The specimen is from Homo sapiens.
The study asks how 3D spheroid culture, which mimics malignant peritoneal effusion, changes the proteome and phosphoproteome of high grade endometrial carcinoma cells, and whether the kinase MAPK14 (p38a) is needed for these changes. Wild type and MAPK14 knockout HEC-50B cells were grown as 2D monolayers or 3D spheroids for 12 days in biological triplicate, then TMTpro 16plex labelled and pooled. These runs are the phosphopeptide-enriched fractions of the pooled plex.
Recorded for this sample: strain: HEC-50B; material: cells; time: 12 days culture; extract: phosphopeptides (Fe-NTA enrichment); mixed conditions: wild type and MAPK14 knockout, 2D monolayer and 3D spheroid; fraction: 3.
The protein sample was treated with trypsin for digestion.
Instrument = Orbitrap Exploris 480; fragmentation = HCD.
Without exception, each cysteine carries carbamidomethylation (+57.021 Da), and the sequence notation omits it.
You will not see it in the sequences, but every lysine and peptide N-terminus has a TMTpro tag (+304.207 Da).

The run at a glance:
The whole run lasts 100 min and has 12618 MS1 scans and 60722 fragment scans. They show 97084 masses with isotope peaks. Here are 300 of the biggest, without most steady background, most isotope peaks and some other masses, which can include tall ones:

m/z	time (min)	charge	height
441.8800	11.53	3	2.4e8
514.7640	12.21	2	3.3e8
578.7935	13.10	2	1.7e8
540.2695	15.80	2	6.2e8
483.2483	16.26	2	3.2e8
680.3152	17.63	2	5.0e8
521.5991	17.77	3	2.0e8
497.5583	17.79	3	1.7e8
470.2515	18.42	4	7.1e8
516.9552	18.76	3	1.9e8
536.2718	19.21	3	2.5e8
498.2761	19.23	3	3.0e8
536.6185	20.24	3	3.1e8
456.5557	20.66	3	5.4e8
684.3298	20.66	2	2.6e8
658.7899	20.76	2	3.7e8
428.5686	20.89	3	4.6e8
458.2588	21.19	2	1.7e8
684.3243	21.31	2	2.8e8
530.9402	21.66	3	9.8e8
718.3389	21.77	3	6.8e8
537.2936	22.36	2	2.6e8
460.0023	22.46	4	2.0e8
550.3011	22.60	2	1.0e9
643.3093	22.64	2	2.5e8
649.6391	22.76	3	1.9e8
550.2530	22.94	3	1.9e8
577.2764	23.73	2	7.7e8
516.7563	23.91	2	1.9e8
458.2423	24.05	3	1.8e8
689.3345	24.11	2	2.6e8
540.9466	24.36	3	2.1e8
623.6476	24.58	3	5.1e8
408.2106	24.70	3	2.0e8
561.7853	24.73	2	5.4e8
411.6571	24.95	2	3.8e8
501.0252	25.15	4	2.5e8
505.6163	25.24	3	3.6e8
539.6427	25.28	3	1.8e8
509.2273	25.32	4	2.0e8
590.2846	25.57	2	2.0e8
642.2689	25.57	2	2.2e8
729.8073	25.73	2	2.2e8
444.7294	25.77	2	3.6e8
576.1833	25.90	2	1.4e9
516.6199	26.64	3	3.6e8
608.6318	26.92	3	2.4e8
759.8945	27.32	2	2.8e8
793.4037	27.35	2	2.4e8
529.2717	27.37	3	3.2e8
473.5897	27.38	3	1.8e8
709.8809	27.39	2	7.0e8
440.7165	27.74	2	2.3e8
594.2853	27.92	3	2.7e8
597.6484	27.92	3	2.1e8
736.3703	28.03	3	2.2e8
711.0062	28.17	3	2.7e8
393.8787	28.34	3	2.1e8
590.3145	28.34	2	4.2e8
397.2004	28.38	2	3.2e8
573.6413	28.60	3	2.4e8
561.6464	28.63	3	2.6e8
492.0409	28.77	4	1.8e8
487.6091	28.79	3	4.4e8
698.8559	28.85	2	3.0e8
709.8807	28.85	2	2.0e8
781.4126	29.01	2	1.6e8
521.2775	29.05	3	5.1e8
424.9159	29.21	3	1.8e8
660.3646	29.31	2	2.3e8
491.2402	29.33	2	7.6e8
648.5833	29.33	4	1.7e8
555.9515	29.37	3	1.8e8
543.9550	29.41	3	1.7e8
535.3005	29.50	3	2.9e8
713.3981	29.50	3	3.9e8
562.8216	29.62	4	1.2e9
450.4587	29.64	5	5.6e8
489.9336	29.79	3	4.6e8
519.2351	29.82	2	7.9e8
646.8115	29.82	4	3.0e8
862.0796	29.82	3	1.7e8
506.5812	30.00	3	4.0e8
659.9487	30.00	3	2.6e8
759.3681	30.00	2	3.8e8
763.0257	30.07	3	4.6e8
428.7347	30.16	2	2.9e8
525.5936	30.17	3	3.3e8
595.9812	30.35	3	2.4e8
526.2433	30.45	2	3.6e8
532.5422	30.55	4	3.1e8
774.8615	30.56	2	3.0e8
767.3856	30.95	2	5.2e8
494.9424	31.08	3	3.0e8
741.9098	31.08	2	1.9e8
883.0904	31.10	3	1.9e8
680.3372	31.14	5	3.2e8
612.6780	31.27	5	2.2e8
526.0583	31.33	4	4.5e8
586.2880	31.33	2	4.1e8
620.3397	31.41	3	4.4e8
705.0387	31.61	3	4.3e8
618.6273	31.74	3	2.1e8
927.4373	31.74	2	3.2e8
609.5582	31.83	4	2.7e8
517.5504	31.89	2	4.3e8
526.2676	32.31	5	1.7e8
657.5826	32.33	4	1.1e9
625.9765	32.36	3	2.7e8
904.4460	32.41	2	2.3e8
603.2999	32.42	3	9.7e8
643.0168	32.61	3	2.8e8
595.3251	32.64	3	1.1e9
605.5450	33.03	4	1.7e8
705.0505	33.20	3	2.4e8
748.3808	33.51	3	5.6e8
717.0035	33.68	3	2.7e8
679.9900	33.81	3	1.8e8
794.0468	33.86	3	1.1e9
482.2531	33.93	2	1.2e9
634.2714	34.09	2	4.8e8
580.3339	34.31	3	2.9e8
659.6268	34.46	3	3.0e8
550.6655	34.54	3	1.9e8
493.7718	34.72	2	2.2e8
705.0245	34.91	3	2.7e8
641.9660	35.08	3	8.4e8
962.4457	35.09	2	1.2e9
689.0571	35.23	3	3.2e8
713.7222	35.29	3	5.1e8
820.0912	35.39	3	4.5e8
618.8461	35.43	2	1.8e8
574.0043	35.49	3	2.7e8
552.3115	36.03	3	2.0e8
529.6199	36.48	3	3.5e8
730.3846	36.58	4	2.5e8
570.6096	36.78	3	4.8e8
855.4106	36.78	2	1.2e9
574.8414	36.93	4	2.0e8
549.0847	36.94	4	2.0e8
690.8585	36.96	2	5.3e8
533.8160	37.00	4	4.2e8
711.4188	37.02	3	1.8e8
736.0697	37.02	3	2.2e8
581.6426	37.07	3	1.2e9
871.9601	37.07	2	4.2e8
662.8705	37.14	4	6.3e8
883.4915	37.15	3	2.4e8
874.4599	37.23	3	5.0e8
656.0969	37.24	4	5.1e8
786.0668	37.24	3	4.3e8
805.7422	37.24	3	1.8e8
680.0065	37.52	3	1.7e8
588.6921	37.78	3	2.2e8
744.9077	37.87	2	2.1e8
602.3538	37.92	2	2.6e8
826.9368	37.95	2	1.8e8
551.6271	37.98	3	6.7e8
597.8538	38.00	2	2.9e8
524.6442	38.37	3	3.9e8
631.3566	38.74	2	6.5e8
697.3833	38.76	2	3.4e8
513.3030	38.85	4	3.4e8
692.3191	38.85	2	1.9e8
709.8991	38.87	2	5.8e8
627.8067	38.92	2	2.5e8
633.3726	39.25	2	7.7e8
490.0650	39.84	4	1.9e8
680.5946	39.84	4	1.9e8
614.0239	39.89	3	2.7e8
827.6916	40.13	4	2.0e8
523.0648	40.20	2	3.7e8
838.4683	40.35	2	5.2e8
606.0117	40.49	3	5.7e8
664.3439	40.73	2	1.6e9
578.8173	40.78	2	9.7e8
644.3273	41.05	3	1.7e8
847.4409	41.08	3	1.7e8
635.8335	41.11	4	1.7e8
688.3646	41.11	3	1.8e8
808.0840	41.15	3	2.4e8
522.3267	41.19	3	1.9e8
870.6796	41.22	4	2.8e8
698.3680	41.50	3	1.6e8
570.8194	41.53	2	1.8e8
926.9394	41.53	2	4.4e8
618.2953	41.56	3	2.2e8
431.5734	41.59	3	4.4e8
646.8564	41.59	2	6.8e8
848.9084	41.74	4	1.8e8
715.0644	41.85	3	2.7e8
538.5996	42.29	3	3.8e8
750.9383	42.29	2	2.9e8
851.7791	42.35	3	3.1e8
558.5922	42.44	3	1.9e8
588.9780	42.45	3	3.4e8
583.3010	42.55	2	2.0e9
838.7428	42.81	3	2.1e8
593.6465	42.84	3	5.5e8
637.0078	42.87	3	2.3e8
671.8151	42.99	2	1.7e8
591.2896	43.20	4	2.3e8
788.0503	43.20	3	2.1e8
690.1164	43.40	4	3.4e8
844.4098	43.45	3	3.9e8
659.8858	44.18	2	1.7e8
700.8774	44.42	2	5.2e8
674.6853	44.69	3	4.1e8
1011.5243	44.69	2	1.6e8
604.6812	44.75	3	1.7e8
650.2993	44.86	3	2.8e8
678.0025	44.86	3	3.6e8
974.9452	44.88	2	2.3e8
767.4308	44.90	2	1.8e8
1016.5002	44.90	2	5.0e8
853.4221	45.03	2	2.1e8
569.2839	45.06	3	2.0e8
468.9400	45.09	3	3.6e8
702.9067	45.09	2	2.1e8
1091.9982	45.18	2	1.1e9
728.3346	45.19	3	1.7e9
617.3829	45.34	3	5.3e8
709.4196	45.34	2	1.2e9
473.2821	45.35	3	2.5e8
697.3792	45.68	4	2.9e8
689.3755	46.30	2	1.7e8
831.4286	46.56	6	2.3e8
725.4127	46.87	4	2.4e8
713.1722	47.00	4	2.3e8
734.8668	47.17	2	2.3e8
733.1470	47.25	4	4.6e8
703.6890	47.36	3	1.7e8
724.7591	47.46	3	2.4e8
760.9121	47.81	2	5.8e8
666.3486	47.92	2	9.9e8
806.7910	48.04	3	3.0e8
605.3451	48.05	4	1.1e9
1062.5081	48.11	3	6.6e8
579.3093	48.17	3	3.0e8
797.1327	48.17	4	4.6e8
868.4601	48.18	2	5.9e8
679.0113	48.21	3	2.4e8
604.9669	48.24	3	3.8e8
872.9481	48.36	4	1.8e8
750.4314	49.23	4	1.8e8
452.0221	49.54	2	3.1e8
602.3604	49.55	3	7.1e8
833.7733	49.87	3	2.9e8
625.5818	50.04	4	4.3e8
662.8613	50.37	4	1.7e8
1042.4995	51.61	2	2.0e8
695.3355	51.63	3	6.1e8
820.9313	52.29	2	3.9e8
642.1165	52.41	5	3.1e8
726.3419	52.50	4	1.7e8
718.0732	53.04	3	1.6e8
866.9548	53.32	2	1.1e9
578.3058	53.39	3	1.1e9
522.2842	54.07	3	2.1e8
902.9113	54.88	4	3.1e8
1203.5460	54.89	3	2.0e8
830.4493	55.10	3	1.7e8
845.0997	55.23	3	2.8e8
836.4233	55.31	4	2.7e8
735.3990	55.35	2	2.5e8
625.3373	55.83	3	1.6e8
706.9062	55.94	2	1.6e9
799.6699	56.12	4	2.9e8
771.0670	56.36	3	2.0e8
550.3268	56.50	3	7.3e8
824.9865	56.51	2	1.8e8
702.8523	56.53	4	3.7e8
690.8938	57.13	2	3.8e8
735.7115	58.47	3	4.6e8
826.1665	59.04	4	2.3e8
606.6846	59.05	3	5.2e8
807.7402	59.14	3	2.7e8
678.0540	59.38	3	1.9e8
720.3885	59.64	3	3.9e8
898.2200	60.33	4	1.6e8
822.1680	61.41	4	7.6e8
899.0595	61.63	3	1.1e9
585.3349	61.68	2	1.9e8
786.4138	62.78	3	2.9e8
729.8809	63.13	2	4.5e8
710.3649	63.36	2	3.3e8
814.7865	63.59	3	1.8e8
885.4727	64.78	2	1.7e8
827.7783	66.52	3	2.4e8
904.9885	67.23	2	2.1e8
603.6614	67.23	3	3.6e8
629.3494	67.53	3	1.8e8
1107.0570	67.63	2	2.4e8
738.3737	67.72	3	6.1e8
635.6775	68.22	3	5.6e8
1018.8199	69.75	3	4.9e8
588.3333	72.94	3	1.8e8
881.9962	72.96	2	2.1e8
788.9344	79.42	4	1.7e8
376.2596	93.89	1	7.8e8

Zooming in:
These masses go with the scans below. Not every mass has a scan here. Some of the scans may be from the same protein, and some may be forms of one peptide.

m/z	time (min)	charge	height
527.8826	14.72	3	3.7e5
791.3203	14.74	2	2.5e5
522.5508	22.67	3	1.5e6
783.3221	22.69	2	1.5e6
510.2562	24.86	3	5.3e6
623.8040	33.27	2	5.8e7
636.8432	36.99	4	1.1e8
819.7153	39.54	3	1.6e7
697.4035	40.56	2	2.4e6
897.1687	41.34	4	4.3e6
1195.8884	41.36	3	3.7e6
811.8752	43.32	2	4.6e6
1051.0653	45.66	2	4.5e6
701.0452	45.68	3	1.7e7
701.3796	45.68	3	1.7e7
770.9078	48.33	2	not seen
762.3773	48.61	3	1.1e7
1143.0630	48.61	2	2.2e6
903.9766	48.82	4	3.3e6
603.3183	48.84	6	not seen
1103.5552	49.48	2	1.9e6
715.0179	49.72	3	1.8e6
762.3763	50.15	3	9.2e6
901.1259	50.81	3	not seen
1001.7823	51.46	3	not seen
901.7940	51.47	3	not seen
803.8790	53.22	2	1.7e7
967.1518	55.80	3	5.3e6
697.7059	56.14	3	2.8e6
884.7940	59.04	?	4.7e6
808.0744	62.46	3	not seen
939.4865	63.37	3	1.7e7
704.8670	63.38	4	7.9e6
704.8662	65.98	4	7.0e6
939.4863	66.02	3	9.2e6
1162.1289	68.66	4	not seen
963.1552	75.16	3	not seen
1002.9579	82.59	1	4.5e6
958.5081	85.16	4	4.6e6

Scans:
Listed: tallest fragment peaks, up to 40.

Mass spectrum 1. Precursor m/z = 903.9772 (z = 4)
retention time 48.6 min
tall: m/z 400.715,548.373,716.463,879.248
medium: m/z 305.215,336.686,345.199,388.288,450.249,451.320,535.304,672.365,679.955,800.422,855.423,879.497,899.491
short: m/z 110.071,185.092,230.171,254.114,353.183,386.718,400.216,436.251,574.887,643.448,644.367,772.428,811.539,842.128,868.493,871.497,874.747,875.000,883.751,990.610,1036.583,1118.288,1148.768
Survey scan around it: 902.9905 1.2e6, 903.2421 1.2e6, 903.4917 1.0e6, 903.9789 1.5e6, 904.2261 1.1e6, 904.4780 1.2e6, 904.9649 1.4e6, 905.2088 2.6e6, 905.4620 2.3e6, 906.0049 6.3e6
First choice: TEHQVPSSVSS[+79.9663]PDDAM[+15.9949]VSPLKPAPK (less likely, 35%); alternatively TEHQVPSSVSSPDDAM[+15.9949]VS[+79.9663]PLKPAPK (less likely, 25%); alternatively TEHQVPSS[+79.9663]VSSPDDAM[+15.9949]VSPLKPAPK (less likely, 10%); alternatively TEHQVPS[+79.9663]SVSSPDDAM[+15.9949]VSPLKPAPK (less likely, 10%)
Protein: Cordon-bleu protein-like 1 (COBLL1, Q53SF7), if the peptide is right
Peak identities, assuming the first: 451.320 (y(1) +K), 548.373 (y(2) +P), 716.463 (y(4) +PA), 1148.768 (y(5) +K), 574.887 (y(5)²⁺), 679.955 (y(7)²⁺ +PL), 535.304 (b(2) +TE), 672.365 (b(3) +H), 336.686 (b(3)²⁺), 800.422 (b(4) +Q), 400.715 (b(4)²⁺), 899.491 (b(5) +V), 450.249 (b(5)²⁺), 1036.583 (y(14)-H2O²⁺), 644.367 (a(3)), 772.428 (a(4)), 871.497 (a(5)), 185.092 (int(PS)), 643.448 (int(PLK)), 811.539 (int(PLKPA)), 110.071 (H immonium), 305.215 (whole tag)

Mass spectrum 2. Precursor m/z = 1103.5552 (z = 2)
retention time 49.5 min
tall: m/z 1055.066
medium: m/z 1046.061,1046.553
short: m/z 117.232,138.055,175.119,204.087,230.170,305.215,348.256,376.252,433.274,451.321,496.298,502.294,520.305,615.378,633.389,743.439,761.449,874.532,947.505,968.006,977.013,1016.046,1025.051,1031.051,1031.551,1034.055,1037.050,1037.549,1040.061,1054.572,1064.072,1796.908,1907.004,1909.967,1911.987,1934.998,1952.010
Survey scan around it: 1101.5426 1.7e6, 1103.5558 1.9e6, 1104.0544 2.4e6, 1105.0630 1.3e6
First choice: AGSLQLS[+79.9663]SMSAGNSSLRR (about even, 45%); alternatively AGSLQLSS[+79.9663]MSAGNSSLRR (less likely, 25%); alternatively AGSLQLSSMSAGNSS[+79.9663]LRR (less likely, 5%); alternatively AGSLQLSSMSAGNS[+79.9663]SLRR (less likely, 5%)
Protein: Cordon-bleu protein-like 1 (COBLL1, Q53SF7)
Peak identities, assuming the first: 175.119 (y(1) +R), 947.505 (y(9)), 376.252 (b(1) +A), 433.274 (b(2) +G), 520.305 (b(3) +S), 633.389 (b(4) +L), 761.449 (b(5) +Q), 874.532 (b(6) +L), 502.294 (b(3)-H2O), 615.378 (b(4)-H2O), 743.439 (b(5)-H2O), 348.256 (a(1)), 1054.572 (parent-H3PO4²⁺), 305.215 (whole tag)

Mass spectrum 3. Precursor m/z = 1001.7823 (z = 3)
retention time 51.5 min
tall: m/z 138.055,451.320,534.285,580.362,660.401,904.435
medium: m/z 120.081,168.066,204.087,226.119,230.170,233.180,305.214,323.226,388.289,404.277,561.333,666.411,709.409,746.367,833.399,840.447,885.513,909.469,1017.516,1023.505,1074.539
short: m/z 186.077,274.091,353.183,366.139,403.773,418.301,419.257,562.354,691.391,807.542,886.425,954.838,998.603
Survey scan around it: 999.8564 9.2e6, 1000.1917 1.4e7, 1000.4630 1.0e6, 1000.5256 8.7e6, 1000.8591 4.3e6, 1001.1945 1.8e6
First choice: NDPDSALGNGSGEFSQNS[+79.9663]MEEK isolated at M+2 (highly likely, 85%); alternatively NDPDSALGN[+0.9840]GSGEFS[+79.9663]QNSMEEK isolated at M+1 (less likely, 10%)
Protein: Cordon-bleu protein-like 1 (COBLL1, Q53SF7)
Peak identities, assuming the first: 451.320 (y(1) +K), 580.362 (y(2) +E), 709.409 (y(3) +E), 840.447 (y(4) +M), 419.257 (b(1) +N), 534.285 (b(2) +D), 746.367 (b(4) +PD), 833.399 (b(5) +S), 904.435 (b(6) +A), 1017.516 (b(7) +L), 1074.539 (b(8) +G), 562.354 (y(2)-H2O), 691.391 (y(3)-H2O), 909.469 (y(5)-H3PO4), 1023.505 (y(6)-H3PO4), 886.425 (b(6)-H2O), 120.081 (F immonium), 305.214 (whole tag)

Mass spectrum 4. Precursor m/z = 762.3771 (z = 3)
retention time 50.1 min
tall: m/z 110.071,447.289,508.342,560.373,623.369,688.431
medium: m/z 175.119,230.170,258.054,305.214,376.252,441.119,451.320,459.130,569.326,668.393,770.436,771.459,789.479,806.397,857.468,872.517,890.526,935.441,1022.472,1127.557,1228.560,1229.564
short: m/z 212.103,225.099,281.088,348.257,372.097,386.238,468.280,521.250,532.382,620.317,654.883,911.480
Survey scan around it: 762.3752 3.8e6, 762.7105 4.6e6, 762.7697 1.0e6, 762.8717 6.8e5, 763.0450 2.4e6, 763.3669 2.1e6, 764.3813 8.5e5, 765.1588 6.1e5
First choice: AAIQTTPS[+79.9663]CNSFDGK (highly likely, 85%); alternatively AAIQTT[+79.9663]PSCNSFDGK (less likely, 10%)
Protein: Cordon-bleu protein-like 1 (COBLL1, Q53SF7)
Peak identities, assuming the first: 451.320 (y(1) +K), 508.342 (y(2) +G), 623.369 (y(3) +D), 770.436 (y(4) +F), 857.468 (y(5) +S), 376.252 (b(1) +A), 447.289 (b(2) +A), 560.373 (b(3) +I), 688.431 (b(4) +Q), 789.479 (b(5) +T), 890.526 (b(6) +T), 872.517 (b(6)-H2O), 348.257 (a(1)), 532.382 (a(3)), 305.214 (whole tag)

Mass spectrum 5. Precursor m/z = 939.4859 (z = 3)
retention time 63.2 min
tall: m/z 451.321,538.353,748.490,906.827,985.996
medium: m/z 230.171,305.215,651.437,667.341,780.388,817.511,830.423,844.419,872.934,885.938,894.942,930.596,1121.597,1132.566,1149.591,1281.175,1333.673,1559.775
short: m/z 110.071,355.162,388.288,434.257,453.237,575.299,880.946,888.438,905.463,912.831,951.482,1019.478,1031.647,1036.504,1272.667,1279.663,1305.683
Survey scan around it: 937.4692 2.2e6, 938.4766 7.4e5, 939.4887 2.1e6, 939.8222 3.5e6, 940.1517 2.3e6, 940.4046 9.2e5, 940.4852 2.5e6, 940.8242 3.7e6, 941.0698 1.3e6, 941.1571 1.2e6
First choice: EAERDMLPSPEQTLS[+79.9663]PLSK (almost certain, 99%)
Protein: Cordon-bleu protein-like 1 (COBLL1, Q53SF7)
Peak identities: 451.321 (y(1) +K), 538.353 (y(2) +S), 651.437 (y(3) +L), 748.490 (y(4) +P), 434.257 (b(1) +E), 905.463 (b(5)), 453.237 (b(5)²⁺), 1036.504 (b(6) +M), 1149.591 (b(7) +L), 575.299 (b(7)²⁺), 1333.673 (b(9) +PS), 667.341 (b(9)²⁺), 1559.775 (b(11) +PE), 780.388 (b(11)²⁺), 844.419 (b(12)²⁺ +Q), 894.942 (b(13)²⁺ +T), 951.482 (b(14)²⁺ +L), 817.511 (y(5)-H3PO4), 930.596 (y(6)-H3PO4), 1031.647 (y(7)-H3PO4), 888.438 (b(5)-NH3), 1019.478 (b(6)-NH3), 1132.566 (b(7)-NH3), 885.938 (b(13)-H2O²⁺), 985.996 (b(15)-H3PO4²⁺), 1121.597 (a(7)), 1305.683 (a(9)), 906.827 (parent-H3PO4³⁺), 355.162 (int(PEQ)), 305.215 (whole tag)

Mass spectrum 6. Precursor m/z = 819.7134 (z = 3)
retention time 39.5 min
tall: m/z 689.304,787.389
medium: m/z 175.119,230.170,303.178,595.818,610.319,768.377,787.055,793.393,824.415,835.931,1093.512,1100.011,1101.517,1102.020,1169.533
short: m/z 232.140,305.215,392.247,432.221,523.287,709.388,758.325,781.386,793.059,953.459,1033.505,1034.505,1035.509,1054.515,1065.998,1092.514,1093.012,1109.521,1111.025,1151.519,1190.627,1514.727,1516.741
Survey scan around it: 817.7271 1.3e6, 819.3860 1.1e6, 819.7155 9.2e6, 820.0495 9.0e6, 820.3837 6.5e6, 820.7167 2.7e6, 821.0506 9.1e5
First choice: SMSVDETDKS[+79.9663]PCEAGR (almost certain, 99%)
Protein: Cordon-bleu protein-like 1 (COBLL1, Q53SF7)
Peak identities: 175.119 (y(1) +R), 232.140 (y(2) +G), 303.178 (y(3) +A), 432.221 (y(4) +E), 689.304 (y(6) +PC), 392.247 (b(1) +S), 523.287 (b(2) +M), 610.319 (b(3) +S), 709.388 (b(4) +V), 824.415 (b(5) +D), 953.459 (b(6) +E), 1054.515 (b(7) +T), 1169.533 (b(8) +D), 758.325 (y(7)-H3PO4), 1190.627 (y(8)-H3PO4), 595.818 (y(8)-H3PO4²⁺), 768.377 (y(11)-H3PO4²⁺), 1151.519 (b(8)-H2O), 835.931 (b(10)-H3PO4²⁺), 787.055 (parent-H3PO4³⁺), 305.215 (whole tag), 787.389 (parent-H3PO4³⁺+i)

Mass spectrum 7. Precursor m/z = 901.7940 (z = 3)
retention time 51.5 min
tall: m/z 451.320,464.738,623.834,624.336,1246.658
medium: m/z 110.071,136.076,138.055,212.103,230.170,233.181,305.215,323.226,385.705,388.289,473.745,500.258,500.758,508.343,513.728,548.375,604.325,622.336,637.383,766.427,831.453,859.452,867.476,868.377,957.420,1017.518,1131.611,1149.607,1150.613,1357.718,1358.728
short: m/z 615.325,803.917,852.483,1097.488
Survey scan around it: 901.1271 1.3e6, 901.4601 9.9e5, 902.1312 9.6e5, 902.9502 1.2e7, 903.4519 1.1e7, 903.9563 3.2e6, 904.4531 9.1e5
First choice: TESPS[+79.9663]ASALVQPPANTEEGK isolated at M+2 (about even, 55%); alternatively TES[+79.9663]PSASALVQPPANTEEGK isolated at M+2 (about even, 45%)
Protein: Cordon-bleu protein-like 1 (COBLL1, Q53SF7)
Peak identities, assuming the first: 451.320 (y(1) +K), 508.343 (y(2) +G), 637.383 (y(3) +E), 766.427 (y(4) +E), 867.476 (y(5) +T), 1149.607 (y(8) +PAN), 1246.658 (y(9) +P), 623.834 (y(9)²⁺), 622.336 (b(3) +TES), 957.420 (b(6) +PS[+79.9663]A), 615.325 (y(9)-NH3²⁺), 604.325 (b(3)-H2O), 868.377 (b(5)-H2O), 859.452 (b(6)-H3PO4), 1017.518 (b(8)-H3PO4), 1097.488 (b(8)-H2O), 1357.718 (b(11)-H3PO4), 305.215 (whole tag), 624.336 (y(9)²⁺+i), 1150.613 (y(8)+i), 1358.728 (b(11)-H3PO4+i)

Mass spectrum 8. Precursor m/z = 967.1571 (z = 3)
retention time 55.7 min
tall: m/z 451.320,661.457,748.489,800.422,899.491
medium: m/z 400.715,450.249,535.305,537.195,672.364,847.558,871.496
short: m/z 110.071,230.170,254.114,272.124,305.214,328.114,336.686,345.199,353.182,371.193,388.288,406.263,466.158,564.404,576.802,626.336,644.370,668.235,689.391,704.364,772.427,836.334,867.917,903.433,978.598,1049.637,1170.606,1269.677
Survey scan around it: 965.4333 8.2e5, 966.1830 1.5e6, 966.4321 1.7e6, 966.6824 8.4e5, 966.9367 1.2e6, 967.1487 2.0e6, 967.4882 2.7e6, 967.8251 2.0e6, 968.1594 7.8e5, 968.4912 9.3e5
First choice: TEHQVPSSVSS[+79.9663]PDDAMVSPLK (about even, 55%); alternatively TEHQVPSSVS[+79.9663]SPDDAMVSPLK (less likely, 15%); alternatively TEHQVPSS[+79.9663]VSSPDDAMVSPLK (less likely, 15%); alternatively TEHQVPS[+79.9663]SVSSPDDAMVSPLK (less likely, 10%)
Protein: Cordon-bleu protein-like 1 (COBLL1, Q53SF7)
Peak identities, assuming the first: 451.320 (y(1) +K), 564.404 (y(2) +L), 661.457 (y(3) +P), 748.489 (y(4) +S), 847.558 (y(5) +V), 978.598 (y(6) +M), 1049.637 (y(7) +A), 406.263 (b(1) +T), 535.305 (b(2) +E), 672.364 (b(3) +H), 336.686 (b(3)²⁺), 800.422 (b(4) +Q), 400.715 (b(4)²⁺), 899.491 (b(5) +V), 450.249 (b(5)²⁺), 1170.606 (b(8) +PSS), 1269.677 (b(9) +V), 576.802 (b(8)-H2O²⁺), 626.336 (b(9)-H2O²⁺), 644.370 (a(3)), 772.427 (a(4)), 871.496 (a(5)), 254.114 (int(PSS-H2O)), 272.124 (int(PSS)), 328.114 (int(PDD)), 371.193 (int(VPSS)), 110.071 (H immonium), 305.214 (whole tag)

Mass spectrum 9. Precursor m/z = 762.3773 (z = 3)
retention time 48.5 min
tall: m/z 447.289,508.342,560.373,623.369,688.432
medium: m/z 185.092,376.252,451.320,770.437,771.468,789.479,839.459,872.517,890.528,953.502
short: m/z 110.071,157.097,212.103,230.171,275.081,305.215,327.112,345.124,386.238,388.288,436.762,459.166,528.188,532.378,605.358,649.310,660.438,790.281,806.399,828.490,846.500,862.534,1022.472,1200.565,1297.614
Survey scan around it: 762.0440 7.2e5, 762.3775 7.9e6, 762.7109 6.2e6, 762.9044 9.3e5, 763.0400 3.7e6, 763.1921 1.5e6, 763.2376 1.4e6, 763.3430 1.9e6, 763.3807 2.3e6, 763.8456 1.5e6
The same precursor as scan 4, but 2 min earlier. A modification may sit on another residue here, which would move the fragments between the two sites. Shared peaks include that scan's b(3), b(4), b(5), b(6), y(1), y(2), y(3) and y(4).
First choice: AAIQTTPSCNS[+79.9663]FDGK (highly likely, 95%)
Protein: Cordon-bleu protein-like 1 (COBLL1, Q53SF7)
Peak identities: 451.320 (y(1) +K), 508.342 (y(2) +G), 623.369 (y(3) +D), 770.437 (y(4) +F), 376.252 (b(1) +A), 447.289 (b(2) +A), 560.373 (b(3) +I), 688.432 (b(4) +Q), 789.479 (b(5) +T), 890.528 (b(6) +T), 605.358 (y(3)-H2O), 839.459 (y(5)-H3PO4), 953.502 (y(6)-H3PO4), 1200.565 (y(8)-H3PO4), 1297.614 (y(9)-H3PO4), 649.310 (y(9)-H3PO4²⁺), 771.468 (b(5)-H2O), 872.517 (b(6)-H2O), 532.378 (a(3)), 660.438 (a(4)), 862.534 (a(6)), 157.097 (int(PS-CO)), 185.092 (int(PS)), 275.081 (int(CN)), 327.112 (int(PSC-H2O)), 345.124 (int(PSC)), 459.166 (int(PSCN)), 305.215 (whole tag)

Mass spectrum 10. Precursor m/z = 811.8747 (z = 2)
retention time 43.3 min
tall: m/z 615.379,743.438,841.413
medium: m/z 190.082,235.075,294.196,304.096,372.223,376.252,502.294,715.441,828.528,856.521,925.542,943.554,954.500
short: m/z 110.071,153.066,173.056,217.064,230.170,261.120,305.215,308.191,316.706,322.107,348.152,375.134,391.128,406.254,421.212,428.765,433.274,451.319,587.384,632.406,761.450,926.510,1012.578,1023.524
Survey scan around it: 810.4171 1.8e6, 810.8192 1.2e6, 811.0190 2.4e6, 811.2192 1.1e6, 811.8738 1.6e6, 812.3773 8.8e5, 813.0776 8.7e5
First choice: AGS[+79.9663]LQLSSM[+15.9949]SAGN (almost certain, 99%)
Protein: Cordon-bleu protein-like 1 (COBLL1, Q53SF7)
Peak identities: 190.082 (y(2) +GN), 261.120 (y(3) +A), 348.152 (y(4) +S), 376.252 (b(1) +A), 433.274 (b(2) +G), 841.413 (b(5) +S[+79.9663]LQ), 954.500 (b(6) +L), 173.056 (y(2)-NH3), 502.294 (b(3)-H3PO4), 615.379 (b(4)-H3PO4), 743.438 (b(5)-H3PO4), 856.521 (b(6)-H3PO4), 943.554 (b(7)-H3PO4), 1023.524 (b(7)-H2O), 926.510 (a(6)), 217.064 (int(SM[+15.9949]-H2O)), 235.075 (int(SM[+15.9949])), 304.096 (int(SSM[+15.9949]-H2O)), 322.107 (int(SSM[+15.9949])), 305.215 (whole tag)

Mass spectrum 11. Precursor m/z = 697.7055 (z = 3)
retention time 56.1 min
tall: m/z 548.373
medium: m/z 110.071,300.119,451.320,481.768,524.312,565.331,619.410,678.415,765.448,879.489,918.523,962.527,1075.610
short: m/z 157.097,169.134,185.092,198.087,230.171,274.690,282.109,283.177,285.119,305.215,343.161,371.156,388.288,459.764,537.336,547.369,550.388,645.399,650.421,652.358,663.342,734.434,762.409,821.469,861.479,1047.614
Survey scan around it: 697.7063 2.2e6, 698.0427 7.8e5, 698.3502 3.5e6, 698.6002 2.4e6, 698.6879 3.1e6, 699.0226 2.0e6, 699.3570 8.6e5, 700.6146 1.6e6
First choice: PYISNT[+79.9663]LPSDAPK (almost certain, 99%)
Protein: Cordon-bleu protein-like 1 (COBLL1, Q53SF7)
Peak identities: 451.320 (y(1) +K), 548.373 (y(2) +P), 274.690 (y(2)²⁺), 619.410 (y(3) +A), 734.434 (y(4) +D), 821.469 (y(5) +S), 918.523 (y(6) +P), 459.764 (y(6)²⁺), 565.331 (b(2) +PY), 678.415 (b(3) +I), 765.448 (b(4) +S), 879.489 (b(5) +N), 861.479 (b(5)-H2O), 962.527 (b(6)-H3PO4), 1075.610 (b(7)-H3PO4), 537.336 (a(2)), 650.421 (a(3)), 157.097 (int(PS-CO)), 185.092 (int(PS)), 282.109 (int(PSD-H2O)), 300.119 (int(PSD)), 371.156 (int(PSDA)), 305.215 (whole tag)

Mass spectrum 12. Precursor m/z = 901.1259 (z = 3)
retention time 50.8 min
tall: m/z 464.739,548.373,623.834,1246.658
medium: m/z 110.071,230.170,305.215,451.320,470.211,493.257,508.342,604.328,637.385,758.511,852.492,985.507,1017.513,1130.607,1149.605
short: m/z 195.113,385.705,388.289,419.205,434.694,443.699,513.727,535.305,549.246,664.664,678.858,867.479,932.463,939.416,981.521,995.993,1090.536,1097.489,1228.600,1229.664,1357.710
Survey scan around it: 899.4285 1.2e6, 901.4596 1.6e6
First choice: TES[+79.9663]PSASALVQPPANTEEGK (almost certain, 98%)
Protein: Cordon-bleu protein-like 1 (COBLL1, Q53SF7)
Peak identities: 451.320 (y(1) +K), 508.342 (y(2) +G), 637.385 (y(3) +E), 867.479 (y(5) +TE), 981.521 (y(6) +N), 1149.605 (y(8) +PA), 1246.658 (y(9) +P), 623.834 (y(9)²⁺), 535.305 (b(2) +TE), 678.858 (y(10)-H2O²⁺), 604.328 (b(3)-H3PO4), 939.416 (b(6)-H2O), 1017.513 (b(8)-H3PO4), 1097.489 (b(8)-H2O), 1130.607 (b(9)-H3PO4), 1229.664 (b(10)-H3PO4), 195.113 (int(PP)), 305.215 (whole tag)

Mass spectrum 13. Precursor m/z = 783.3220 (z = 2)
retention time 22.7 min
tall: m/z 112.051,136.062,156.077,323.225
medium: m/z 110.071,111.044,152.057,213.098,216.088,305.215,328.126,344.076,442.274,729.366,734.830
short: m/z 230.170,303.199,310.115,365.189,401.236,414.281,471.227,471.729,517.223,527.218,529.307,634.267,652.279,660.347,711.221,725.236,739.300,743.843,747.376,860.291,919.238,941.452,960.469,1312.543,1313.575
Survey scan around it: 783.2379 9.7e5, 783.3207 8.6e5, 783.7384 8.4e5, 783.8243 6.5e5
First choice: HSMS[+79.9663]PDAQDGH (almost certain, 99%)
Protein: Cordon-bleu protein-like 1 (COBLL1, Q53SF7)
Peak identities: 156.077 (y(1) +H), 213.098 (y(2) +G), 328.126 (y(3) +D), 527.218 (y(5) +AQ), 739.300 (y(7) +PD), 442.274 (b(1) +H), 529.307 (b(2) +S), 660.347 (b(3) +M), 310.115 (y(3)-H2O), 729.366 (b(4)-H3PO4), 941.452 (b(6)-H3PO4), 471.227 (b(6)-H3PO4²⁺), 414.281 (a(1)), 110.071 (H immonium), 305.215 (whole tag)

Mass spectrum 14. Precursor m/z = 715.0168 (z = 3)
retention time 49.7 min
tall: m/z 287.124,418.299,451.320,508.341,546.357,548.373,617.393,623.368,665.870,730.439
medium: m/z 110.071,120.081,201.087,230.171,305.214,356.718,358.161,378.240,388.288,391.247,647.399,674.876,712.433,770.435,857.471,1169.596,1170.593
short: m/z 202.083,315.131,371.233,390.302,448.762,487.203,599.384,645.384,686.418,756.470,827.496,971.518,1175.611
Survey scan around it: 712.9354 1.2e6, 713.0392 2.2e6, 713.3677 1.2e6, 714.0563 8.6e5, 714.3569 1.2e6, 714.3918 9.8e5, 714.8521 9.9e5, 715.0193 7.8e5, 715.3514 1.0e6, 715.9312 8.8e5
Against scan 4, this peptide measures about 142.08 Da lighter. Recurring here: that scan's y(1), y(2), y(3), y(4) and y(5). Shifted by that mass: scan 4's b(3) to 418.299 (b(1) here), b(4) to 546.357 (b(2) here), b(5) to 647.399 (b(3) here).
First choice: IQTT[+79.9663]PSCNSFDGK (highly likely, 95%)
Protein: Cordon-bleu protein-like 1 (COBLL1, Q53SF7)
Peak identities: 451.320 (y(1) +K), 508.341 (y(2) +G), 623.368 (y(3) +D), 770.435 (y(4) +F), 857.471 (y(5) +S), 971.518 (y(6) +N), 418.299 (b(1) +I), 546.357 (b(2) +Q), 647.399 (b(3) +T), 730.439 (b(4)-H3PO4), 827.496 (b(5)-H3PO4), 390.302 (a(1)), 202.083 (int(NS)), 120.081 (F immonium), 305.214 (whole tag)

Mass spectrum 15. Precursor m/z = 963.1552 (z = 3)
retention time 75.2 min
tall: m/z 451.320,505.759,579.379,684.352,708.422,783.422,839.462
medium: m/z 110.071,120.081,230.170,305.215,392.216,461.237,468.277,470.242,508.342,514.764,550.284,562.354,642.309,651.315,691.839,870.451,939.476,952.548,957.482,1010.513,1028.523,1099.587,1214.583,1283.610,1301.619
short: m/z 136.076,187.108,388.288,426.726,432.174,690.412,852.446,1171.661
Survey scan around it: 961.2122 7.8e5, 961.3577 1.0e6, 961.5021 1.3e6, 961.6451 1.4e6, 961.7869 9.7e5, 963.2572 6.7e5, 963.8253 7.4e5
First choice: YTDVSSAADSVESTAFIMEQK (almost certain, 99%)
Protein: Cordon-bleu protein-like 1 (COBLL1, Q53SF7)
Peak identities: 451.320 (y(1) +K), 579.379 (y(2) +Q), 708.422 (y(3) +E), 839.462 (y(4) +M), 952.548 (y(5) +I), 468.277 (b(1) +Y), 684.352 (b(3) +TD), 783.422 (b(4) +V), 870.451 (b(5) +S), 957.482 (b(6) +S), 1028.523 (b(7) +A), 1214.583 (b(9) +AD), 1301.619 (b(10) +S), 562.354 (y(2)-NH3), 690.412 (y(3)-H2O), 852.446 (b(5)-H2O), 939.476 (b(6)-H2O), 1010.513 (b(7)-H2O), 1283.610 (b(10)-H2O), 187.108 (int(VS)), 120.081 (F immonium), 136.076 (Y immonium), 305.215 (whole tag)

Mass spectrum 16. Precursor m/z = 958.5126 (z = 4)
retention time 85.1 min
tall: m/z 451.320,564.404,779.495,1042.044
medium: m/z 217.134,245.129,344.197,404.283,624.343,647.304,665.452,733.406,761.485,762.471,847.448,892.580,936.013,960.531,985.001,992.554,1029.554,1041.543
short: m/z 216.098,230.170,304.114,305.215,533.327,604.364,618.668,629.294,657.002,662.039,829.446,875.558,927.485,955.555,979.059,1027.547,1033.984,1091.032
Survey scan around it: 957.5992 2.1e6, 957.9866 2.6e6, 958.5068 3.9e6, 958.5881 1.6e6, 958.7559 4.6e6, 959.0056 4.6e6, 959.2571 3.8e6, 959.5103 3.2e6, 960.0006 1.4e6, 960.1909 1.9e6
First choice: VEAENIS[+79.9663]PKS[+79.9663]QDIPFVSTDIINTLK (highly likely, 90%)
Protein: Cordon-bleu protein-like 1 (COBLL1, Q53SF7)
Peak identities: 451.320 (y(1) +K), 564.404 (y(2) +L), 665.452 (y(3) +T), 779.495 (y(4) +N), 892.580 (y(5) +I), 404.283 (b(1) +V), 533.327 (b(2) +E), 604.364 (b(3) +A), 733.406 (b(4) +E), 847.448 (b(5) +N), 960.531 (b(6) +I), 1033.984 (b(12)²⁺), 761.485 (y(4)-H2O), 762.471 (y(4)-NH3), 875.558 (y(5)-NH3), 1029.554 (b(7)-H3PO4), 927.485 (b(11)-H3PO4²⁺), 985.001 (b(12)-H3PO4²⁺), 1041.543 (b(13)-H3PO4²⁺), 216.098 (int(NT)), 217.134 (int(PF-CO)), 245.129 (int(PF)), 304.114 (int(STD)), 344.197 (int(PFV)), 647.304 (int(PFVSTD)), 305.215 (whole tag), 1042.044 (b(13)-H3PO4²⁺+i)

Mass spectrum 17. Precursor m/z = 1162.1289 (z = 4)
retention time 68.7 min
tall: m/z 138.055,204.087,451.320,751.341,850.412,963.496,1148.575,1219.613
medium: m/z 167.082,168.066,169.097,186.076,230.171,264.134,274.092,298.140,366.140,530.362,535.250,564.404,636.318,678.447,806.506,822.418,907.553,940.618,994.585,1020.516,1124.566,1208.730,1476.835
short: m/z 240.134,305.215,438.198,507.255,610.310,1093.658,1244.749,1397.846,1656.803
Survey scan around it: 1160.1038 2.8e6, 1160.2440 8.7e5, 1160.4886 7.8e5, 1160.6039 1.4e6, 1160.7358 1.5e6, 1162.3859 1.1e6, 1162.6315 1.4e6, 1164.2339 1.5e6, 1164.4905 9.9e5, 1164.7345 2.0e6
First choice: TDDDVIGQAPAEAS[+79.9663]PPPIAPKPVTIPASQVSTQNLK (almost certain, 98%)
Protein: Cordon-bleu protein-like 1 (COBLL1, Q53SF7)
Peak identities: 451.320 (y(1) +K), 564.404 (y(2) +L), 678.447 (y(3) +N), 806.506 (y(4) +Q), 907.553 (y(5) +T), 994.585 (y(6) +S), 1093.658 (y(7) +V), 1476.835 (y(11)), 1208.730 (y(17)²⁺), 1397.846 (y(21)²⁺), 636.318 (b(3) +TDD), 751.341 (b(4) +D), 850.412 (b(5) +V), 963.496 (b(6) +I), 1020.516 (b(7) +G), 1148.575 (b(8) +Q), 1219.613 (b(9) +A), 1656.803 (b(14)-H3PO4), 822.418 (a(5)), 169.097 (int(AP)), 240.134 (int(APA)), 298.140 (int(PAE)), 530.362 (int(PK)), 940.618 (int(PKPVTI)), 305.215 (whole tag)

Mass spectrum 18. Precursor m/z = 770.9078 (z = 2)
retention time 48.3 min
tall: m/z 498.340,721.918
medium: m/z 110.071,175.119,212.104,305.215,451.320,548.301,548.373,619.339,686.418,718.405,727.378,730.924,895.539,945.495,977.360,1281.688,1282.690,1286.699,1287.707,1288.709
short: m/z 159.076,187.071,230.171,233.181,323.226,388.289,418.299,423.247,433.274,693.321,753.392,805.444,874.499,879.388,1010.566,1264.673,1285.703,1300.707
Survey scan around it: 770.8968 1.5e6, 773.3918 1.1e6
First choice: QDAVSGT[+79.9663]PLLR (highly likely, 95%)
Protein: Piezo-type mechanosensitive ion channel component 1 (PIEZO1, Q92508)
Peak identities: 175.119 (y(1) +R), 498.340 (y(4) +PLL), 433.274 (b(1) +Q), 548.301 (b(2) +D), 619.339 (b(3) +A), 718.405 (b(4) +V), 805.444 (b(5) +S), 895.539 (y(9)-H3PO4), 1010.566 (y(10)-H3PO4), 945.495 (b(7)-H3PO4), 721.918 (parent-H3PO4²⁺), 159.076 (int(DA-CO)), 187.071 (int(DA)), 305.215 (whole tag)

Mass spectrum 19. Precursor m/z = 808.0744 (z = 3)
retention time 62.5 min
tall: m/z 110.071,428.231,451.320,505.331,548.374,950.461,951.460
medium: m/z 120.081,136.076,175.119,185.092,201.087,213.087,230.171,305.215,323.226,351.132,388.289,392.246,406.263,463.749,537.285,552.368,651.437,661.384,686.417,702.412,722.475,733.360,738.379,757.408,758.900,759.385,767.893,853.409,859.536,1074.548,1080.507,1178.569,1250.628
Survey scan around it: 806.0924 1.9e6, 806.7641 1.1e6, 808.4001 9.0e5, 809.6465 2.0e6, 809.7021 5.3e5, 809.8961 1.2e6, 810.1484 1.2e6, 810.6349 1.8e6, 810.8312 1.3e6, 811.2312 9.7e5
First choice: TYSTS[+79.9663]FTPMYHAVTK (about even, 50%); alternatively TYSTSFT[+79.9663]PMYHAVTK (less likely, 35%); alternatively TYS[+79.9663]TSFTPMYHAVTK (less likely, 5%)
Protein: Glutathione reductase, mitochondrial (GSR, P00390)
Peak identities, assuming the first: 451.320 (y(1) +K), 552.368 (y(2) +T), 651.437 (y(3) +V), 722.475 (y(4) +A), 859.536 (y(5) +H), 406.263 (b(1) +T), 757.408 (b(4) +YST), 1074.548 (b(7)-H3PO4), 110.071 (H immonium), 120.081 (F immonium), 136.076 (Y immonium), 305.215 (whole tag)

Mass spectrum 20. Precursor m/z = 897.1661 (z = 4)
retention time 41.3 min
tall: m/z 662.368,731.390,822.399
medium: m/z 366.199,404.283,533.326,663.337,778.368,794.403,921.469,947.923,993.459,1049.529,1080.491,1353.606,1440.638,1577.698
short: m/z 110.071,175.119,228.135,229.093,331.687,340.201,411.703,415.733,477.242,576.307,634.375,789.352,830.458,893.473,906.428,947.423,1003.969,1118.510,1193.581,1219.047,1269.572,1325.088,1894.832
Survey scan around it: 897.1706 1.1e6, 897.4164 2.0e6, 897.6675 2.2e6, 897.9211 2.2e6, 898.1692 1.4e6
First choice: VEECVQTSNNNISTQHSCLSSQDSVNTSR (almost certain, 99%)
Protein: Cordon-bleu protein-like 1 (COBLL1, Q53SF7)
Peak identities: 175.119 (y(1) +R), 477.242 (y(4) +NTS), 576.307 (y(5) +V), 663.337 (y(6) +S), 778.368 (y(7) +D), 906.428 (y(8) +Q), 993.459 (y(9) +S), 1080.491 (y(10) +S), 1193.581 (y(11) +L), 1353.606 (y(12) +C), 1440.638 (y(13) +S), 1577.698 (y(14) +H), 789.352 (y(14)²⁺), 947.423 (y(17)²⁺ +STQ), 1003.969 (y(18)²⁺ +I), 404.283 (b(1) +V), 533.326 (b(2) +E), 662.368 (b(3) +E), 822.399 (b(4) +C), 921.469 (b(5) +V), 1049.529 (b(6) +Q), 634.375 (a(3)), 794.403 (a(4)), 893.473 (a(5)), 228.135 (int(VQ)), 229.093 (int(NN)), 110.071 (H immonium), 947.923 (y(17)²⁺+i)

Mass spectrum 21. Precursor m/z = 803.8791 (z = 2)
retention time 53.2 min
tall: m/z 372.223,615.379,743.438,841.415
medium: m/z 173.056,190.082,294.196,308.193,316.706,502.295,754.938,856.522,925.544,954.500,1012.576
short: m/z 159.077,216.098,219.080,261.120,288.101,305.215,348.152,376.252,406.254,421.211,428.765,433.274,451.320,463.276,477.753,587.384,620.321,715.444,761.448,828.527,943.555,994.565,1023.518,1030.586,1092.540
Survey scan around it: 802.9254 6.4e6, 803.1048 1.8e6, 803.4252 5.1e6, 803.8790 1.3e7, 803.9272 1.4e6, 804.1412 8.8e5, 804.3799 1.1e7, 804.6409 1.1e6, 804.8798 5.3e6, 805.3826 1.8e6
Relative to scan 10, this peptide measures about 15.99 Da lighter. Shared peaks include that scan's b(1), b(2), b(5), b(6), y(2), y(3) and y(4).
First choice: AGS[+79.9663]LQLSSMSAGN (almost certain, 99%)
Protein: Cordon-bleu protein-like 1 (COBLL1, Q53SF7)
Peak identities: 190.082 (y(2) +GN), 261.120 (y(3) +A), 348.152 (y(4) +S), 376.252 (b(1) +A), 433.274 (b(2) +G), 841.415 (b(5) +S[+79.9663]LQ), 954.500 (b(6) +L), 173.056 (y(2)-NH3), 502.295 (b(3)-H3PO4), 615.379 (b(4)-H3PO4), 743.438 (b(5)-H3PO4), 856.522 (b(6)-H3PO4), 943.555 (b(7)-H3PO4), 1023.518 (b(7)-H2O), 1030.586 (b(8)-H3PO4), 159.077 (int(SA)), 216.098 (int(SAG)), 219.080 (int(SM)), 305.215 (whole tag)

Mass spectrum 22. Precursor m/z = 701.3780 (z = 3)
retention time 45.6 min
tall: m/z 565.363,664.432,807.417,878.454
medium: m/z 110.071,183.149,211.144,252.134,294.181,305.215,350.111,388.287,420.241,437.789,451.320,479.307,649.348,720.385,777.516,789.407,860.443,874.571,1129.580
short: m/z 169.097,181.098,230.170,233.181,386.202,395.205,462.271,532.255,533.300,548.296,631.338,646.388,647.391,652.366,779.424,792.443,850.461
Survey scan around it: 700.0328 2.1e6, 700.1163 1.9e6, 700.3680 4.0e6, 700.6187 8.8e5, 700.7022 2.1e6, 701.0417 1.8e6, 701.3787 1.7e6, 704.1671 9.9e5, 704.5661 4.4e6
First choice: DQTASAPAT[+79.9663]PLVNK isolated at M+1 (almost certain, 99%)
Protein: Cordon-bleu protein-like 1 (COBLL1, Q53SF7)
Peak identities: 451.320 (y(1) +K), 565.363 (y(2) +N), 664.432 (y(3) +V), 777.516 (y(4) +L), 874.571 (y(5) +P), 437.789 (y(5)²⁺), 420.241 (b(1) +D), 548.296 (b(2) +Q), 649.348 (b(3) +T), 720.385 (b(4) +A), 807.417 (b(5) +S), 878.454 (b(6) +A), 479.307 (y(6)-H3PO4²⁺), 631.338 (b(3)-H2O), 789.407 (b(5)-H2O), 860.443 (b(6)-H2O), 1129.580 (b(9)-H3PO4), 779.424 (a(5)), 850.461 (a(6)), 169.097 (int(AP)), 183.149 (int(PL-CO)), 211.144 (int(PL)), 350.111 (int(PAT[+79.9663])), 305.215 (whole tag)

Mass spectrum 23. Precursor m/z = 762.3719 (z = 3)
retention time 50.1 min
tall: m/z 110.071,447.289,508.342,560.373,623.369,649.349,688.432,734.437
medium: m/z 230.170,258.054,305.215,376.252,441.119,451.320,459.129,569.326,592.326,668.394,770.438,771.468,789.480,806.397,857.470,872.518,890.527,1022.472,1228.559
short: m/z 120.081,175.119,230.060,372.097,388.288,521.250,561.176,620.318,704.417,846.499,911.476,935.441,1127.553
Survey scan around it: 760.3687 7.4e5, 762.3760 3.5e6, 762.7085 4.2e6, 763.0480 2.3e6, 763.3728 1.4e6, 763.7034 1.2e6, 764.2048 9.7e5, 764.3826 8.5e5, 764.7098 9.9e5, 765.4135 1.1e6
Same precursor as scan 4 and at about the same time. The peaks in common include that scan's b(4), b(5), b(6), y(1), y(2), y(3), y(4) and y(5).
First choice: AAIQTTPS[+79.9663]CNSFDGK (highly likely, 85%); alternatively AAIQTT[+79.9663]PSCNSFDGK (less likely, 5%)
Protein: Cordon-bleu protein-like 1 (COBLL1, Q53SF7)
Peak identities, assuming the first: 451.320 (y(1) +K), 508.342 (y(2) +G), 623.369 (y(3) +D), 770.438 (y(4) +F), 857.470 (y(5) +S), 376.252 (b(1) +A), 447.289 (b(2) +A), 560.373 (b(3) +I), 688.432 (b(4) +Q), 789.480 (b(5) +T), 890.527 (b(6) +T), 771.468 (b(5)-H2O), 872.518 (b(6)-H2O), 120.081 (F immonium), 305.215 (whole tag)

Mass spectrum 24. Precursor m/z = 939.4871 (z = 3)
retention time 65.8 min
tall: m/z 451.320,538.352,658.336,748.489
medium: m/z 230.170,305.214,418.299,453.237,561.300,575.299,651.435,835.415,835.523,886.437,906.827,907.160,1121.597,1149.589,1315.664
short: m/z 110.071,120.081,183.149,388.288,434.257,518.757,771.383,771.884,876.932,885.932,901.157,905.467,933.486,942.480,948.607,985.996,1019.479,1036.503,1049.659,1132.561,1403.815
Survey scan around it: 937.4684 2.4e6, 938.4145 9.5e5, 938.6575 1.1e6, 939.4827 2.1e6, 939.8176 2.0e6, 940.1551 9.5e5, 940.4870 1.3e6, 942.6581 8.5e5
Same precursor as scan 5, but 3 min later. A modification may sit on another residue here, which would move the fragments between the two sites. Shared peaks include scan 5's b(5)²⁺, b(6), b(7), b(7)²⁺, y(1), y(2), y(3) and y(4).
First choice: EAERDMLPS[+79.9663]PEQTLSPLSK (almost certain, 99%)
Protein: Cordon-bleu protein-like 1 (COBLL1, Q53SF7)
Peak identities: 451.320 (y(1) +K), 538.352 (y(2) +S), 651.435 (y(3) +L), 748.489 (y(4) +P), 835.523 (y(5) +S), 948.607 (y(6) +L), 1049.659 (y(7) +T), 1403.815 (y(10) +PEQ), 434.257 (b(1) +E), 905.467 (b(5)), 453.237 (b(5)²⁺), 1036.503 (b(6) +M), 518.757 (b(6)²⁺), 1149.589 (b(7) +L), 575.299 (b(7)²⁺), 1019.479 (b(6)-NH3), 1132.561 (b(7)-NH3), 1315.664 (b(9)-H3PO4), 658.336 (b(9)-H3PO4²⁺), 771.383 (b(11)-H3PO4²⁺), 835.415 (b(12)-H3PO4²⁺), 885.932 (b(13)-H3PO4²⁺), 942.480 (b(14)-H3PO4²⁺), 985.996 (b(15)-H3PO4²⁺), 1121.597 (a(7)), 906.827 (parent-H3PO4³⁺), 933.486 (parent-H2O³⁺), 305.214 (whole tag), 771.884 (b(11)-H3PO4²⁺+i), 886.437 (b(13)-H3PO4²⁺+i), 907.160 (parent-H3PO4³⁺+i)

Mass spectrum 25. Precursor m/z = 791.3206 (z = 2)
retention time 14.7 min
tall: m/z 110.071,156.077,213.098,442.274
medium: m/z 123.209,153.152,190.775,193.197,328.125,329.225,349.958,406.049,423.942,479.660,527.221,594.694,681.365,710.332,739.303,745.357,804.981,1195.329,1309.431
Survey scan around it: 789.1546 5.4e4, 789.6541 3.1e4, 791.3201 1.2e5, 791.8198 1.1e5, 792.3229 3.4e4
Relative to scan 13, the neutral mass is about 16.00 Da heavier. Shared peaks include that scan's b(1), y(1), y(2), y(3), y(5) and y(7).
First choice: HSM[+15.9949]S[+79.9663]PDAQDGH (almost certain, 98%)
Protein: Cordon-bleu protein-like 1 (COBLL1, Q53SF7)
Peak identities: 156.077 (y(1) +H), 213.098 (y(2) +G), 328.125 (y(3) +D), 527.221 (y(5) +AQ), 739.303 (y(7) +PD), 442.274 (b(1) +H), 745.357 (b(4)-H3PO4), 110.071 (H immonium)

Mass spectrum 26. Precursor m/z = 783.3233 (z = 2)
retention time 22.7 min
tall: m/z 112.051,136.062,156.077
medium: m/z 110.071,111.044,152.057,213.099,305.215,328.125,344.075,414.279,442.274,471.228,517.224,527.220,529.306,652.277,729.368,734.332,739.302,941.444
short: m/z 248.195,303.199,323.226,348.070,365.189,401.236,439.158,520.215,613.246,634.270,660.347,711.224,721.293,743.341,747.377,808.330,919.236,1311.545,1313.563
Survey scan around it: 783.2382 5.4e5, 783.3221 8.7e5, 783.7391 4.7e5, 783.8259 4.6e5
The same precursor as scan 13 and at about the same time. Recurring here: scan 13's b(1), b(2), b(3), y(1), y(2), y(3), y(5) and y(7).
First choice: HSMS[+79.9663]PDAQDGH (almost certain, 99%)
Protein: Cordon-bleu protein-like 1 (COBLL1, Q53SF7)
Peak identities: 156.077 (y(1) +H), 213.099 (y(2) +G), 328.125 (y(3) +D), 527.220 (y(5) +AQ), 739.302 (y(7) +PD), 442.274 (b(1) +H), 529.306 (b(2) +S), 660.347 (b(3) +M), 520.215 (b(6)²⁺ +S[+79.9663]PD), 439.158 (y(4)-NH3), 721.293 (y(7)-H2O), 808.330 (y(8)-H3PO4), 729.368 (b(4)-H3PO4), 941.444 (b(6)-H3PO4), 471.228 (b(6)-H3PO4²⁺), 414.279 (a(1)), 734.332 (parent-H3PO4²⁺), 110.071 (H immonium), 305.215 (whole tag)

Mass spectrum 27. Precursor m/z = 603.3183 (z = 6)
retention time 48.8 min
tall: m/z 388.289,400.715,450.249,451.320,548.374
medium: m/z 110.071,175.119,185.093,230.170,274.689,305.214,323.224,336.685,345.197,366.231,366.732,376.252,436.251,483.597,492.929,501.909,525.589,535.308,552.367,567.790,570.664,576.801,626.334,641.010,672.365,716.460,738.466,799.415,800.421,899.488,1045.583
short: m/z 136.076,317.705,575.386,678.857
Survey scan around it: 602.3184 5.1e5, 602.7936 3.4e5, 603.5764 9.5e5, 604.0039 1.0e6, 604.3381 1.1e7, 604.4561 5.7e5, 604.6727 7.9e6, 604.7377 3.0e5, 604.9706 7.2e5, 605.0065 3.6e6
First choice: TEHQVPSS[+79.9663]VSSPDDAM[+15.9949]VSPLKPAPK isolated at M+2 (about even, 40%); alternatively TEHQVPS[+79.9663]SVSSPDDAM[+15.9949]VSPLKPAPK isolated at M+2 (less likely, 30%); alternatively TEHQVPSSVSS[+79.9663]PDDAM[+15.9949]VSPLKPAPK isolated at M+2 (less likely, 15%)
Protein: Cordon-bleu protein-like 1 (COBLL1, Q53SF7)
Peak identities, assuming the first: 451.320 (y(1) +K), 548.374 (y(2) +P), 274.689 (y(2)²⁺), 716.460 (y(4) +PA), 1045.583 (y(14)²⁺), 535.308 (b(2) +TE), 672.365 (b(3) +H), 336.685 (b(3)²⁺), 800.421 (b(4) +Q), 400.715 (b(4)²⁺), 899.488 (b(5) +V), 450.249 (b(5)²⁺), 576.801 (b(8)-H3PO4²⁺), 626.334 (b(9)-H3PO4²⁺), 185.093 (int(PS)), 110.071 (H immonium), 305.214 (whole tag)

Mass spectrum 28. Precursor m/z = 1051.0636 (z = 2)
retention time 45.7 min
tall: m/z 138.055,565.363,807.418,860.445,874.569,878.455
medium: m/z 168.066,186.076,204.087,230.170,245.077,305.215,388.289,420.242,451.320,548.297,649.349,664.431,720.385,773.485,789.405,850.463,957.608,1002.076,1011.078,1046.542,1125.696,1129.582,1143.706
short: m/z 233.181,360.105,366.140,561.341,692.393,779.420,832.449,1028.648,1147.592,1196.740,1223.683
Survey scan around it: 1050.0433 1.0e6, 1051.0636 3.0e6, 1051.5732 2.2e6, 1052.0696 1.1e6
First choice: DQTASAPAT[+79.9663]PLVNK (almost certain, 99%)
Protein: Cordon-bleu protein-like 1 (COBLL1, Q53SF7)
Peak identities: 451.320 (y(1) +K), 565.363 (y(2) +N), 664.431 (y(3) +V), 874.569 (y(5) +PL), 1223.683 (y(8) +PAT[+79.9663]), 420.242 (b(1) +D), 548.297 (b(2) +Q), 649.349 (b(3) +T), 720.385 (b(4) +A), 807.418 (b(5) +S), 878.455 (b(6) +A), 1046.542 (b(8) +PA), 957.608 (y(6)-H3PO4), 1028.648 (y(7)-H3PO4), 1125.696 (y(8)-H3PO4), 1196.740 (y(9)-H3PO4), 832.449 (y(13)-H2O²⁺), 789.405 (b(5)-H2O), 860.445 (b(6)-H2O), 1129.582 (b(9)-H3PO4), 692.393 (a(4)), 779.420 (a(5)), 850.463 (a(6)), 1002.076 (parent-H3PO4²⁺), 305.215 (whole tag)

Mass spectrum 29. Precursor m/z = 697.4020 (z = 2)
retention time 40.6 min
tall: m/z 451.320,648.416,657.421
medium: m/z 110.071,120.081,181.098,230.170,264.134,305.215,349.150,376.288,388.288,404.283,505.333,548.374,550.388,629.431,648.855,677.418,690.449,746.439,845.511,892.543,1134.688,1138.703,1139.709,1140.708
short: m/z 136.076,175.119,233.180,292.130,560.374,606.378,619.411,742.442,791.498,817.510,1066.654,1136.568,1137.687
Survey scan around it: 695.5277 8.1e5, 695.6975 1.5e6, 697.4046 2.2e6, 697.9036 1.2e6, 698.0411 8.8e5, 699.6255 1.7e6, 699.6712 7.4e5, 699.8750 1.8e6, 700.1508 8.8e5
First choice: VTTAS[+79.9663]VK (highly likely, 95%)
Protein: Stalled ribosome sensor GCN1 (GCN1, Q92616)
Peak identities: 451.320 (y(1) +K), 550.388 (y(2) +V), 404.283 (b(1) +V), 505.333 (b(2) +T), 606.378 (b(3) +T), 677.418 (b(4) +A), 619.411 (y(3)-H3PO4), 690.449 (y(4)-H3PO4), 791.498 (y(5)-H3PO4), 892.543 (y(6)-H3PO4), 746.439 (b(5)-H3PO4), 845.511 (b(6)-H3PO4), 376.288 (a(1)), 648.416 (parent-H3PO4²⁺), 305.215 (whole tag)

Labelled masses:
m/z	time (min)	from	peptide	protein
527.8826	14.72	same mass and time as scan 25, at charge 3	HSM[+15.9949]S[+79.9663]PDAQDGH	COBLL1
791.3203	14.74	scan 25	HSM[+15.9949]S[+79.9663]PDAQDGH	COBLL1
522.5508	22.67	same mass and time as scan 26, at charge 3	HSMS[+79.9663]PDAQDGH	COBLL1
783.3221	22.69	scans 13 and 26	HSMS[+79.9663]PDAQDGH	COBLL1
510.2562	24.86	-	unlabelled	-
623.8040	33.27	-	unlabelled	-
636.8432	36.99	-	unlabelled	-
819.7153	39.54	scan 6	SMSVDETDKS[+79.9663]PCEAGR	COBLL1
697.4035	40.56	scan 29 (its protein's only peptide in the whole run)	VTTAS[+79.9663]VK	GCN1 (rests on one peptide)
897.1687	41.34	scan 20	VEECVQTSNNNISTQHSCLSSQDSVNTSR	COBLL1
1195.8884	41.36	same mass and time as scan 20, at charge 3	VEECVQTSNNNISTQHSCLSSQDSVNTSR	COBLL1
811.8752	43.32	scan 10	AGS[+79.9663]LQLSSM[+15.9949]SAGN	COBLL1
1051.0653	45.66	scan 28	DQTASAPAT[+79.9663]PLVNK	COBLL1
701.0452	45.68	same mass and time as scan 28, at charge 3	DQTASAPAT[+79.9663]PLVNK	COBLL1
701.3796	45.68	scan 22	DQTASAPAT[+79.9663]PLVNK isolated at M+1	COBLL1
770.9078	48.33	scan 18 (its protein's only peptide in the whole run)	QDAVSGT[+79.9663]PLLR	PIEZO1 (rests on one peptide)
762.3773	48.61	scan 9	AAIQTTPSCNS[+79.9663]FDGK	COBLL1
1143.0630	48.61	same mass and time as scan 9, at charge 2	AAIQTTPSCNS[+79.9663]FDGK	COBLL1
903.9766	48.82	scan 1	TEHQVPSSVSS[+79.9663]PDDAM[+15.9949]VSPLKPAPK (only a guess)	COBLL1, if the peptide is right
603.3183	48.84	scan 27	TEHQVPSS[+79.9663]VSSPDDAM[+15.9949]VSPLKPAPK isolated at M+2 (site uncertain)	COBLL1
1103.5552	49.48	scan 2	AGSLQLS[+79.9663]SMSAGNSSLRR (site uncertain)	COBLL1
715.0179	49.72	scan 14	IQTT[+79.9663]PSCNSFDGK	COBLL1
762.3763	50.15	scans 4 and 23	AAIQTTPS[+79.9663]CNSFDGK (site uncertain)	COBLL1
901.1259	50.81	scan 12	TES[+79.9663]PSASALVQPPANTEEGK	COBLL1
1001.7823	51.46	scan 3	NDPDSALGNGSGEFSQNS[+79.9663]MEEK isolated at M+2 (modification uncertain)	COBLL1
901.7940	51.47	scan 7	TESPS[+79.9663]ASALVQPPANTEEGK isolated at M+2 (site uncertain)	COBLL1
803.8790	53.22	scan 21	AGS[+79.9663]LQLSSMSAGN	COBLL1
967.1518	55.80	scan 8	TEHQVPSSVSS[+79.9663]PDDAMVSPLK (site uncertain)	COBLL1
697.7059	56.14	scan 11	PYISNT[+79.9663]LPSDAPK	COBLL1
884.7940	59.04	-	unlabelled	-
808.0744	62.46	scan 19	TYSTS[+79.9663]FTPMYHAVTK (site uncertain)	GSR
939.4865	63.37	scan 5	EAERDMLPSPEQTLS[+79.9663]PLSK	COBLL1
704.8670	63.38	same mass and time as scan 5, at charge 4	EAERDMLPSPEQTLS[+79.9663]PLSK	COBLL1
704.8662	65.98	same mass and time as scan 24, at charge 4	EAERDMLPS[+79.9663]PEQTLSPLSK	COBLL1
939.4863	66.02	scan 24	EAERDMLPS[+79.9663]PEQTLSPLSK	COBLL1
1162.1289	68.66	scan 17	TDDDVIGQAPAEAS[+79.9663]PPPIAPKPVTIPASQVSTQNLK	COBLL1
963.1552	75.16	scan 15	YTDVSSAADSVESTAFIMEQK	COBLL1
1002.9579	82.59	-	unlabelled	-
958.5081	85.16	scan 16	VEAENIS[+79.9663]PKS[+79.9663]QDIPFVSTDIINTLK	COBLL1

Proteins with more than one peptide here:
- Scans 2, 3, 4, 5, 6, 7, 8, 9, 10, 11, 12, 13, 14, 15, 16, 17, 20, 21, 22, 23, 24, 25, 26, 27 and 28: 17 peptides of Cordon-bleu protein-like 1 (COBLL1, Q53SF7). These scans cover residues 30-50, 252-265, 279-291, 324-339, 342-359, 432-478, 602-616, 627-655, 804-828, 903-921, 934-969, 1004-1023 and 1118-1128 of its 1128 residues. Scan 1 may belong here too.